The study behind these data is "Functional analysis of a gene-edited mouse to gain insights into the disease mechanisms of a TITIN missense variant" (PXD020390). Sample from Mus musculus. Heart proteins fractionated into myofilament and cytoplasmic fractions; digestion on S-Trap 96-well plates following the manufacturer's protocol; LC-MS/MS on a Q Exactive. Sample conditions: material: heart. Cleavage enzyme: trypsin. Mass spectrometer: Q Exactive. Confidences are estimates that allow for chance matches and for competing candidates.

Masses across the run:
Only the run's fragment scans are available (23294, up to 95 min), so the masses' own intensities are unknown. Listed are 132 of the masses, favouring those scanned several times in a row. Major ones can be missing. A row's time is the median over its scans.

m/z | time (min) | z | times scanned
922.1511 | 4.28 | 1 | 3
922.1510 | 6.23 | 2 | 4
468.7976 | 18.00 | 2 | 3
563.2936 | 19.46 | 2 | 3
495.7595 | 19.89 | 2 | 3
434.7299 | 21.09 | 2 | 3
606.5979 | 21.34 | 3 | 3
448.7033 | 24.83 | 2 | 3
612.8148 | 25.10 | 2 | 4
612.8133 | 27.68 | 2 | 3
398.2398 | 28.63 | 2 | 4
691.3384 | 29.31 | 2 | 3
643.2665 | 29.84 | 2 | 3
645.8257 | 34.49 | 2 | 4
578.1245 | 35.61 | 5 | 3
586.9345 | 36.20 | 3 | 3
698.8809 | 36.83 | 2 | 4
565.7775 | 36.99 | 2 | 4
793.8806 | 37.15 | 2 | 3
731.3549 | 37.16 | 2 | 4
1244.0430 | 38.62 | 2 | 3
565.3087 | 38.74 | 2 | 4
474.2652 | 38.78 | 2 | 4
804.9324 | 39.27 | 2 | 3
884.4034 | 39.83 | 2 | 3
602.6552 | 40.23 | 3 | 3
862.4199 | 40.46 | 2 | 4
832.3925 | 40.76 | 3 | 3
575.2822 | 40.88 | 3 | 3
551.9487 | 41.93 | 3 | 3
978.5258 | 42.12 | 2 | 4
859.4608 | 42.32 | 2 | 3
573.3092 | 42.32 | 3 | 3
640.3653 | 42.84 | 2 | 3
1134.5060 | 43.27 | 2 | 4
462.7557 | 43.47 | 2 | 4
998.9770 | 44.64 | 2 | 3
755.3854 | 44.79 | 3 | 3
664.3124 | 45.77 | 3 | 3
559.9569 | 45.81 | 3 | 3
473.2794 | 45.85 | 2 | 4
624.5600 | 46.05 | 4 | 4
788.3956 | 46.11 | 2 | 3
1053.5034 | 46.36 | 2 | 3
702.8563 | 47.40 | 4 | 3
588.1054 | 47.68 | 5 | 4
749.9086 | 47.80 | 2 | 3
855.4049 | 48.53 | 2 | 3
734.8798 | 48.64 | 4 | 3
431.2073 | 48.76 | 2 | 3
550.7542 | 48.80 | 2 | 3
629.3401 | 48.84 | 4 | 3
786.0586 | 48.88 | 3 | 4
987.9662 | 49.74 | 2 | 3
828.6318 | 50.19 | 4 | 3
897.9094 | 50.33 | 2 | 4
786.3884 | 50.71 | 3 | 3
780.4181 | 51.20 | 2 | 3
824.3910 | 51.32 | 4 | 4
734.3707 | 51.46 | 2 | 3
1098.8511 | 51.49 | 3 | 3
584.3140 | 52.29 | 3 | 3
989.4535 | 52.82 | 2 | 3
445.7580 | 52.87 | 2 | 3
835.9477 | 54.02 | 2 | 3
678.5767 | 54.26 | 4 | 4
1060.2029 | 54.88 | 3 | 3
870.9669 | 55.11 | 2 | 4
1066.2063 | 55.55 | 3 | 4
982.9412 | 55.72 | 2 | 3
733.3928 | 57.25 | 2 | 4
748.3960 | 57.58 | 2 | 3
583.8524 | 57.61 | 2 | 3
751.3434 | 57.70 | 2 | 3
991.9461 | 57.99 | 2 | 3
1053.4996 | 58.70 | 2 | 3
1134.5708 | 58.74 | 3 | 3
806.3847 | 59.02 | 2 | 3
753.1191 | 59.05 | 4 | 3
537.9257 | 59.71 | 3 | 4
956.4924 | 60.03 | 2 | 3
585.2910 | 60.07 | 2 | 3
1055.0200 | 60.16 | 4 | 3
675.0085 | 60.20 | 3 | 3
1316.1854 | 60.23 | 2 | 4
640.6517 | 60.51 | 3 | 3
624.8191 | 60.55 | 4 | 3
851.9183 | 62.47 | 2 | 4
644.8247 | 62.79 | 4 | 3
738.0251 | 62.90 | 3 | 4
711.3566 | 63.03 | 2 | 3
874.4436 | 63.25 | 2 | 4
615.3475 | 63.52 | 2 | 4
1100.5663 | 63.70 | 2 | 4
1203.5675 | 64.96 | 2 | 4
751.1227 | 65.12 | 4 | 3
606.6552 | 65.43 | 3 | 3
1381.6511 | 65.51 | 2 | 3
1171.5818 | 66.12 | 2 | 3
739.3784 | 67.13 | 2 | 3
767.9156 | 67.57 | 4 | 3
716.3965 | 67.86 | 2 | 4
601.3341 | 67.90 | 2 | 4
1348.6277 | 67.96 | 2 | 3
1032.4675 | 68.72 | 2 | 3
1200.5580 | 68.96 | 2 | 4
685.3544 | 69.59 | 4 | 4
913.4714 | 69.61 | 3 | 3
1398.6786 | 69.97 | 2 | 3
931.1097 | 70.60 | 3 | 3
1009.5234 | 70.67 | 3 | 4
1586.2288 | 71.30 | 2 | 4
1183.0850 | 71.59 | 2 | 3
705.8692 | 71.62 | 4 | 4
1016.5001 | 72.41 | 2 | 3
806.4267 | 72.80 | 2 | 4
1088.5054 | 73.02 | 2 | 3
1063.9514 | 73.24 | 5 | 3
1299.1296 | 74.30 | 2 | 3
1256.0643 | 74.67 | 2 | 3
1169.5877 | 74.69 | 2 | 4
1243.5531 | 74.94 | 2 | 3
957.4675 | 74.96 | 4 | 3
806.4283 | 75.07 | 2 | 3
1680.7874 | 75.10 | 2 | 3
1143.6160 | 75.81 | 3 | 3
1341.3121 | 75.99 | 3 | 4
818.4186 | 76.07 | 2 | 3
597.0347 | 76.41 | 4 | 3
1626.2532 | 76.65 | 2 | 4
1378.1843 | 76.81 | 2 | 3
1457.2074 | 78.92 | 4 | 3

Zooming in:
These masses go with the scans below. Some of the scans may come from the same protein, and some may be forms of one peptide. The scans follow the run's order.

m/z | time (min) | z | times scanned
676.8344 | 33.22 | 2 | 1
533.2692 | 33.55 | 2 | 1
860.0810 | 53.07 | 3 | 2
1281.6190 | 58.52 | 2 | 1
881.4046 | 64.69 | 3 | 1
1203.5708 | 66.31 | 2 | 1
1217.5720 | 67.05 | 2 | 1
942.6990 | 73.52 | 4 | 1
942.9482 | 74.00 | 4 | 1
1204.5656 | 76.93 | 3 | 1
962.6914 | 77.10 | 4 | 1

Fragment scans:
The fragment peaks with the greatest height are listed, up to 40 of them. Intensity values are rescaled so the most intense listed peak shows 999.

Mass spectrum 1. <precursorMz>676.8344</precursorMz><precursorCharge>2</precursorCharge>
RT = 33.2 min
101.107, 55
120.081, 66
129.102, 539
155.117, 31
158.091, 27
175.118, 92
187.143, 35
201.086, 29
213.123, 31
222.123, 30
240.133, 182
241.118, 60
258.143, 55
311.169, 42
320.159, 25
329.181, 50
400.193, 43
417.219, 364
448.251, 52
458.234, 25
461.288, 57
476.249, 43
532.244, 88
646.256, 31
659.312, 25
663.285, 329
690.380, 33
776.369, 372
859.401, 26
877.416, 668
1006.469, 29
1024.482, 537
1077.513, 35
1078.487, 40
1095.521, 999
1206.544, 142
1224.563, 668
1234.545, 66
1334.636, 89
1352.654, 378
Ions assigned:
y_1 175.118
y_3 417.219
y_4 532.244
y_5 663.285
y_6 776.369
y_7 877.416
y_8 1024.482
y_9 1095.521
y_10 1224.563
b_2 258.143
b_3 329.181
b_4 476.249
b_6 690.380
y_1-NH3 158.091
y_3-NH3 400.193
y_5-NH3 646.256
y_7-H2O 859.401
y_8-H2O 1006.469
y_9-H2O 1077.513
y_9-NH3 1078.487
y_10-H2O 1206.544
b_2-H2O 240.133
b_2-NH3 241.118
b_3-H2O 311.169
b_4-H2O 458.234
a_1 101.107
a_4 448.251
prec 1352.654
EA internal 201.086
AFT internal 320.159
imm(F) 120.081
Best candidate: KEAFTIMDQNR [almost certain, 99%]
Source protein: Myosin regulatory light chain 2, ventricular/cardiac muscle isoform (Myl2, P51667) (or a close relative)

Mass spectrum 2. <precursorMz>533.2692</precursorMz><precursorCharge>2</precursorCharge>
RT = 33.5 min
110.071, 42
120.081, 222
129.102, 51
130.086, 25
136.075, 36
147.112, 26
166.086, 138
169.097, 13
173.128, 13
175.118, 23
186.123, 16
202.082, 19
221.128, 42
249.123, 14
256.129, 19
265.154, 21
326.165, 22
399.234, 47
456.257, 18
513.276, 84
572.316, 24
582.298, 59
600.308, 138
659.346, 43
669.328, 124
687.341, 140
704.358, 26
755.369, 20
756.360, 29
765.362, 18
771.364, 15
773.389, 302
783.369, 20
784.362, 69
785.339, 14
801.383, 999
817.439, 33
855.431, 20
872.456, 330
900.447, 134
Ions assigned:
y_1 166.086
y_2 265.154
b_3 399.234
b_4 456.257
b_5 513.276
b_6 600.308
b_7 687.341
b_8 801.383
b_9 900.447
b_6-H2O 582.298
b_7-H2O 669.328
b_8-H2O 783.369
b_8-NH3 784.362
a_6 572.316
a_7 659.346
a_8 773.389
a_9 872.456
SN internal 202.082
imm(F) 120.081
Best candidate: RIEGGSSNVF [almost certain, 99%]
Source protein: Myosin regulatory light chain 2, ventricular/cardiac muscle isoform (Myl2, P51667)

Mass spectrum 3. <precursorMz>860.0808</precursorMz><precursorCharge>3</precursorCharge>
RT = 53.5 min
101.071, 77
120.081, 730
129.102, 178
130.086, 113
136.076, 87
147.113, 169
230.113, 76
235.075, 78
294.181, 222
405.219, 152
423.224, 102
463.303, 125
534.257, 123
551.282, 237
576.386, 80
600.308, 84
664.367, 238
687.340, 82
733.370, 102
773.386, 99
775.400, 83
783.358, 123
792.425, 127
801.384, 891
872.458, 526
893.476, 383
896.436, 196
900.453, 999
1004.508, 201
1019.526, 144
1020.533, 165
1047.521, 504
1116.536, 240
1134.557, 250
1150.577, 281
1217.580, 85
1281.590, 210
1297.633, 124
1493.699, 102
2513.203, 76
Relative to scan 2, this peptide measures about 1512.70 Da heavier. The peaks in common include scan 2's b_6, b_7, b_8 and b_9.
Ions assigned:
y_1 147.113
y_2 294.181
y_3 423.224
y_4 551.282
y_5 664.367
y_6 792.425
y_7 893.476
y_9 1150.577
y_10 1297.633
b_6 600.308
b_7 687.340
b_8 801.384
b_9 900.453
b_10 1047.521
b_11 1134.557
b_12 1281.590
y_1-H2O 129.102
y_1-NH3 130.086
y_4-NH3 534.257
y_6-NH3 775.400
y_8-NH3 1004.508
b_11-H2O 1116.536
b_14-CH4SO 1493.699
a_8 773.386
a_9 872.458
a_10 1019.526
QT internal 230.113
SM(ox) internal 235.075
imm(Q) 101.071
imm(F) 120.081
a_10 iso1 1020.533
Best candidate: RIEGGSSNVFSM(ox)FEQTQIQEFK [almost certain, 99%]
Source protein: Myosin regulatory light chain 2, ventricular/cardiac muscle isoform (Myl2, P51667)

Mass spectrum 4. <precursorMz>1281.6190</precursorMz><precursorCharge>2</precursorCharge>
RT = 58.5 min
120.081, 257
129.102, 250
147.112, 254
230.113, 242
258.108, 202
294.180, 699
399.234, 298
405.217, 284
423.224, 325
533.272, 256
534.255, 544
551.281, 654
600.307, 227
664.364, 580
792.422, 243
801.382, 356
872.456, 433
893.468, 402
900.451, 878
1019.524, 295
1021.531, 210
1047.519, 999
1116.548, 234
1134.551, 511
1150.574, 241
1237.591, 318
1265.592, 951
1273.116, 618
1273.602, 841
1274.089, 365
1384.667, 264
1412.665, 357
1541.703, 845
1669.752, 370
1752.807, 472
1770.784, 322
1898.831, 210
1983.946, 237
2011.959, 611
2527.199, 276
Compared with scan 3, the neutral mass is about 16.00 Da lighter. Recurring here: that scan's y_1, y_2, y_3, y_4, y_5, y_6, y_7 and y_9. Moved by the same mass: that scan's b_12 to 1265.592.
Ions assigned:
y_1 147.112
y_2 294.180
y_3 423.224
y_4 551.281
y_5 664.364
y_6 792.422
y_7 893.468
y_8 1021.531
y_9 1150.574
b_3 399.234
b_6 600.307
b_8 801.382
b_9 900.451
b_10 1047.519
b_11 1134.551
b_12 1265.592
b_13 1412.665
b_14 1541.703
b_15 1669.752
b_18 2011.959
y_1-H2O 129.102
y_4-H2O 533.272
y_4-NH3 534.255
b_11-H2O 1116.548
b_16-H2O 1752.807
a_9 872.456
a_10 1019.524
a_12 1237.591
a_13 1384.667
a_18 1983.946
QT internal 230.113
EQ internal 258.108
imm(F) 120.081
Best candidate: RIEGGSSNVFSMFEQTQIQEFK [almost certain, 99%]
Source protein: Myosin regulatory light chain 2, ventricular/cardiac muscle isoform (Myl2, P51667)

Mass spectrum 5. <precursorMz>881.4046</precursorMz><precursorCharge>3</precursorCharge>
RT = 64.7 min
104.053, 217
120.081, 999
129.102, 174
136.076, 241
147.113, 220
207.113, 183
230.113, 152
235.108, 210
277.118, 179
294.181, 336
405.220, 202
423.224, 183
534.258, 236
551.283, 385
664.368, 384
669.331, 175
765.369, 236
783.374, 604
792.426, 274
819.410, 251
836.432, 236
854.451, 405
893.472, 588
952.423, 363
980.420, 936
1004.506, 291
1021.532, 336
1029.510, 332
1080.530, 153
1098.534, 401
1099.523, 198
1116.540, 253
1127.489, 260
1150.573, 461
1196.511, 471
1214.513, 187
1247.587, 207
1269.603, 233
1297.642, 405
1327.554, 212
Against scan 4, this peptide measures about 79.97 Da heavier. Recurring here: scan 4's y_2, y_3, y_4, y_5, y_6, y_7, y_8 and y_9. Moved by the same mass: scan 4's b_9 to 980.420, b_10 to 1127.489, b_11 to 1214.513.
Ions assigned:
y_1 147.113
y_2 294.181
y_3 423.224
y_4 551.283
y_5 664.368
y_6 792.426
y_7 893.472
y_8 1021.532
y_9 1150.573
y_10 1297.642
b_9 980.420
b_10 1127.489
b_11 1214.513
y_1-H2O 129.102
y_4-NH3 534.258
y_8-NH3 1004.506
b_7-H3PO4 669.331
b_8-H3PO4 783.374
b_10-H3PO4 1029.510
b_11-H3PO4 1116.540
b_11-H2O 1196.511
b_12-H3PO4 1247.587
b_12-H2O 1327.554
a_9 952.423
FS-CO internal 207.113
QT internal 230.113
FS internal 235.108
FE internal 277.118
imm(M) 104.053
imm(F) 120.081
Best candidate: RIEGGSS(ph)NVFSMFEQTQIQEFK [about even, 55%]; else RIEGGS(ph)SNVFSMFEQTQIQEFK [about even, 40%]
The doubt is over which residue is modified.
Source protein: Myosin regulatory light chain 2, ventricular/cardiac muscle isoform (Myl2, P51667)

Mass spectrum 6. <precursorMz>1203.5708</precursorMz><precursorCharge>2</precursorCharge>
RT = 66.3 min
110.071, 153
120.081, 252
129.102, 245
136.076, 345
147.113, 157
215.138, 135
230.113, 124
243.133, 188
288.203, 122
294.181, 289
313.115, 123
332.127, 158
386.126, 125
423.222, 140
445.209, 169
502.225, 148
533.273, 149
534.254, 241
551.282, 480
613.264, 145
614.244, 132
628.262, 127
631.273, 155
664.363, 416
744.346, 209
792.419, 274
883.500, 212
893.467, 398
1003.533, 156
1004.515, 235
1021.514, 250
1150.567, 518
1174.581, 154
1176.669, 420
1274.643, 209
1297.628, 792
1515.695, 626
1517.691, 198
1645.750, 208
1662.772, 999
Against scan 4, this peptide measures about 156.10 Da lighter. The peaks in common include that scan's y_2, y_3, y_4, y_5, y_6, y_7, y_8 and y_9. Shifted by that mass: that scan's b_3 to 243.133 (b_2 here), b_9 to 744.346 (b_8 here).
Ions assigned:
y_1 147.113
y_2 294.181
y_3 423.222
y_4 551.282
y_5 664.363
y_6 792.419
y_7 893.467
y_8 1021.514
y_9 1150.567
y_10 1297.628
y_12 1515.695
y_13 1662.772
b_2 243.133
b_8 744.346
y_1-H2O 129.102
y_4-H2O 533.273
y_4-NH3 534.254
y_8-H2O 1003.533
y_8-NH3 1004.515
y_13-NH3 1645.750
b_7-NH3 628.262
a_2 215.138
QT internal 230.113
imm(F) 120.081
Best candidate: IEGGSSNVFSMFEQTQIQEFK [almost certain, 99%]
Source protein: Myosin regulatory light chain 2, ventricular/cardiac muscle isoform (Myl2, P51667)

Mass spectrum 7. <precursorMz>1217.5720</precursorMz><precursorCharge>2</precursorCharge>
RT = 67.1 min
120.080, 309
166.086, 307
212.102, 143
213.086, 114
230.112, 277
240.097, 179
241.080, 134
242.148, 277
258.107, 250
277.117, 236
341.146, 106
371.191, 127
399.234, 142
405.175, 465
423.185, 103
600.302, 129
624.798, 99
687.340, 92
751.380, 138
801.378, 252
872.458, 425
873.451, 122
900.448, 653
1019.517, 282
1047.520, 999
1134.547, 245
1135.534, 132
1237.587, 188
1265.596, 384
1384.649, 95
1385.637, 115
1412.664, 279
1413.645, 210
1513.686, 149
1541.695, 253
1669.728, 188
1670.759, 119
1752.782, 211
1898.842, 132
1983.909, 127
Relative to scan 4, the neutral mass is about 128.09 Da lighter. Shared peaks include scan 4's b_8, b_9, b_10, b_11, b_12, b_13, b_14 and b_15. Moved by the same mass: that scan's y_2 to 166.086 (y_1 here), y_4 to 423.185 (y_3 here).
Ions assigned:
y_1 166.086
y_3 423.185
b_3 399.234
b_6 600.302
b_7 687.340
b_8 801.378
b_9 900.448
b_10 1047.520
b_11 1134.547
b_12 1265.596
b_13 1412.664
b_14 1541.695
b_15 1669.728
b_17 1898.842
y_2-H2O 277.117
y_3-H2O 405.175
b_12-NH3^2 624.798
b_16-H2O 1752.782
a_9 872.458
a_10 1019.517
a_12 1237.587
QT-H2O internal 212.102
QT internal 230.112
EQ-H2O internal 240.097
QI internal 242.148
EQ internal 258.107
IQE internal 371.191
imm(F) 120.080
Best candidate: RIEGGSSNVFSMFEQTQIQEF [almost certain, 99%]
Source protein: Myosin regulatory light chain 2, ventricular/cardiac muscle isoform (Myl2, P51667)

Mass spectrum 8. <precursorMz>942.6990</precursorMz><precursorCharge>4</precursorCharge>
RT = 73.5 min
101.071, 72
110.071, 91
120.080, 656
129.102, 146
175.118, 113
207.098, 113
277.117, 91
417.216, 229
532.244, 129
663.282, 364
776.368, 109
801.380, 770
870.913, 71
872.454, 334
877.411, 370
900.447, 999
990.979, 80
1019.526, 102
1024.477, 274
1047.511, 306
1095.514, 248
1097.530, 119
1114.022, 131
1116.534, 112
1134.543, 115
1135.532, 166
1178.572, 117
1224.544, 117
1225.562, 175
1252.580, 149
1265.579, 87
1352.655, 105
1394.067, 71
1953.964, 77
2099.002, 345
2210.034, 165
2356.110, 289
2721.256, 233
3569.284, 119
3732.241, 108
Against scan 4, the neutral mass is about 1205.54 Da heavier. Recurring here: that scan's b_8, b_9, b_10, b_11 and b_12. Shifted by that mass: scan 4's y_1 to 1352.655 (y_11 here), y_7 to 2099.002 (y_17 here), y_9 to 2356.110 (y_19 here).
Ions assigned:
y_1 175.118
y_3 417.216
y_4 532.244
y_5 663.282
y_6 776.368
y_7 877.411
y_8 1024.477
y_9 1095.514
y_10 1224.544
y_11 1352.655
y_17 2099.002
y_18^2 1114.022
y_19 2356.110
y_19^2 1178.572
y_22 2721.256
b_8 801.380
b_9 900.447
b_10 1047.511
b_11 1134.543
b_12 1265.579
y_16-NH3^2 990.979
y_18-NH3 2210.034
b_11-H2O 1116.534
a_9 872.454
FE internal 277.117
imm(Q) 101.071
imm(F) 120.080
Best candidate: RIEGGSSNVFSMFEQTQIQEFKEAFTIMDQNR [almost certain, 99%]
Source protein: Myosin regulatory light chain 2, ventricular/cardiac muscle isoform (Myl2, P51667)

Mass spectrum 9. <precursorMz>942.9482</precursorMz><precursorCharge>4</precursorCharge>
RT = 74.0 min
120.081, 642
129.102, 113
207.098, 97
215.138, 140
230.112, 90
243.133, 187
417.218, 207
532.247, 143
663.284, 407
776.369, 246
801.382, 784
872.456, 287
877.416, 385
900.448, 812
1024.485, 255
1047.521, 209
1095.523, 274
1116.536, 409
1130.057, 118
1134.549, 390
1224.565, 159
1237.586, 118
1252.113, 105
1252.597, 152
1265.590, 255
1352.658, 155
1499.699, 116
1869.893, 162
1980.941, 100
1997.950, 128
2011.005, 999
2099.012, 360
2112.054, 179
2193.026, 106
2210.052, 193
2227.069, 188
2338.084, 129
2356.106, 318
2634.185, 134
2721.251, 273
Ions assigned:
y_3 417.218
y_4 532.247
y_5 663.284
y_6 776.369
y_7 877.416
y_8 1024.485
y_9 1095.523
y_10 1224.565
y_11 1352.658
y_15 1869.893
y_16 1997.950
y_17 2099.012
y_18 2227.069
y_19 2356.106
y_22 2721.251
b_8 801.382
b_9 900.448
b_10 1047.521
b_11 1134.549
b_12 1265.590
y_16-NH3 1980.941
y_18-NH3 2210.052
y_19-H2O 2338.084
b_11-H2O 1116.536
a_9 872.456
a_12 1237.586
TI internal 215.138
QT internal 230.112
IE internal 243.133
imm(F) 120.081
Best candidate: RIEGGSSNVFSMFEQTQIQEFKEAFTIMDQNR at M+1 [more likely than not, 75%]; else RIEGGSSNVFSMFEQ(deam)TQIQEFKEAFTIMDQNR [less likely, 10%]; else RIEGGSSNVFSMFEQTQ(deam)IQEFKEAFTIMDQNR [less likely, 5%]
Deamidation and a 13C precursor both add about 1 Da.
Source protein: Myosin regulatory light chain 2, ventricular/cardiac muscle isoform (Myl2, P51667)

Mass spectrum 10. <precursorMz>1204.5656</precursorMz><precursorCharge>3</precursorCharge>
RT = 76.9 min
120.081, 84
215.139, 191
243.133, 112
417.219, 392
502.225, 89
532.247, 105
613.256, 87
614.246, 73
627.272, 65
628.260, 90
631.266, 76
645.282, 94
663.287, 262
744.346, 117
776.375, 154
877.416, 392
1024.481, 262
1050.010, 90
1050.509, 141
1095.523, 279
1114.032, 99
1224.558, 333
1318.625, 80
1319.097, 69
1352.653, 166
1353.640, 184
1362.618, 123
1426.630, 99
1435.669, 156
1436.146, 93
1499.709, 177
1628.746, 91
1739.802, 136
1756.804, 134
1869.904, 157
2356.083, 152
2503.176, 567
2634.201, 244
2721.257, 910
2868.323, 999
Relative to scan 8, the neutral mass is about 156.09 Da lighter. Recurring here: that scan's y_7, y_8, y_9, y_10, y_11, y_18^2, y_19 and y_22. Moved by the same mass: that scan's b_8 to 645.282 (b_7 here), b_9 to 744.346 (b_8 here).
Ions assigned:
y_3 417.219
y_4 532.247
y_5 663.287
y_6 776.375
y_7 877.416
y_8 1024.481
y_9 1095.523
y_10 1224.558
y_11 1352.653
y_12 1499.709
y_13 1628.746
y_14 1756.804
y_15 1869.904
y_17^2 1050.010
y_18^2 1114.032
y_19 2356.083
y_20 2503.176
y_21 2634.201
y_22 2721.257
y_23 2868.323
b_2 243.133
b_7 645.282
b_8 744.346
y_14-NH3 1739.802
b_7-H2O 627.272
b_7-NH3 628.260
a_2 215.139
imm(F) 120.081
y_17^2 iso1 1050.509
Best candidate: IEGGSSNVFSMFEQTQIQEFKEAFTIMDQNR [almost certain, 99%]
Source protein: Myosin regulatory light chain 2, ventricular/cardiac muscle isoform (Myl2, P51667)

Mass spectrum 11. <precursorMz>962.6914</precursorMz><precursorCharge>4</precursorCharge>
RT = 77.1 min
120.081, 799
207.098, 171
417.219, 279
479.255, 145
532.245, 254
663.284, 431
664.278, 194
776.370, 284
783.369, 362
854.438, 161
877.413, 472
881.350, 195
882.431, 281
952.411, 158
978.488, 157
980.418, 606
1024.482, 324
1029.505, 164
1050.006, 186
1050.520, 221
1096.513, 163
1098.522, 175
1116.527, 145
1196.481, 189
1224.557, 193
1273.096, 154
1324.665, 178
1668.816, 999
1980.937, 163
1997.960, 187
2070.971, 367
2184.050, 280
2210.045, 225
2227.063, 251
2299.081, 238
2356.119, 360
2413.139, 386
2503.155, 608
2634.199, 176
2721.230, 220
Relative to scan 8, the neutral mass is about 79.97 Da heavier. Shared peaks include scan 8's y_4, y_5, y_6, y_7, y_8, y_10, y_19 and y_22. Moved by the same mass: that scan's b_8 to 881.350, b_9 to 980.418.
Ions assigned:
y_3 417.219
y_4 532.245
y_5 663.284
y_6 776.370
y_7 877.413
y_8 1024.482
y_10 1224.557
y_16 1997.960
y_17^2 1050.006
y_18 2227.063
y_19 2356.119
y_20 2503.155
y_21 2634.199
y_22 2721.230
b_8 881.350
b_9 980.418
y_16-NH3 1980.937
y_18-NH3 2210.045
b_8-H3PO4 783.369
b_9-H3PO4 882.431
b_10-H3PO4 1029.505
b_11-H3PO4 1116.527
b_11-H2O 1196.481
b_12-H2O^2 664.278
imm(F) 120.081
Best candidate: RIEGGS(ph)SNVFSMFEQTQIQEFKEAFTIMDQNR [about even, 60%]; else RIEGGSS(ph)NVFSMFEQTQIQEFKEAFTIMDQNR [less likely, 30%]
The doubt is over which residue is modified.
Source protein: Myosin regulatory light chain 2, ventricular/cardiac muscle isoform (Myl2, P51667)

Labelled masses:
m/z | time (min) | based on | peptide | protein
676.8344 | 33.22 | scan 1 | KEAFTIMDQNR | Myl2 (or a close relative)
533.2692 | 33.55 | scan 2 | RIEGGSSNVF | Myl2
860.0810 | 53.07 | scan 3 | RIEGGSSNVFSM(ox)FEQTQIQEFK | Myl2
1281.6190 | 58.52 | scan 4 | RIEGGSSNVFSMFEQTQIQEFK | Myl2
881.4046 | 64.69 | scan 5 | RIEGGSS(ph)NVFSMFEQTQIQEFK (site uncertain) | Myl2
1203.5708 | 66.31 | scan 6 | IEGGSSNVFSMFEQTQIQEFK | Myl2
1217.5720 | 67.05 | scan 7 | RIEGGSSNVFSMFEQTQIQEF | Myl2
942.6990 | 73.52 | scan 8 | RIEGGSSNVFSMFEQTQIQEFKEAFTIMDQNR | Myl2
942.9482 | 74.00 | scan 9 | RIEGGSSNVFSMFEQTQIQEFKEAFTIMDQNR at M+1 (uncertain) | Myl2
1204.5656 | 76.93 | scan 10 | IEGGSSNVFSMFEQTQIQEFKEAFTIMDQNR | Myl2
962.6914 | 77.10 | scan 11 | RIEGGS(ph)SNVFSMFEQTQIQEFKEAFTIMDQNR (site uncertain) | Myl2

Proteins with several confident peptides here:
- Scans 1, 2, 3, 4, 5, 6, 7, 8, 9, 10 and 11: 7 peptides of Myosin regulatory light chain 2, ventricular/cardiac muscle isoform (Myl2, P51667). These scans cover residues 9-40 of its 166 residues. 1 of the peptides could also come from a close relative.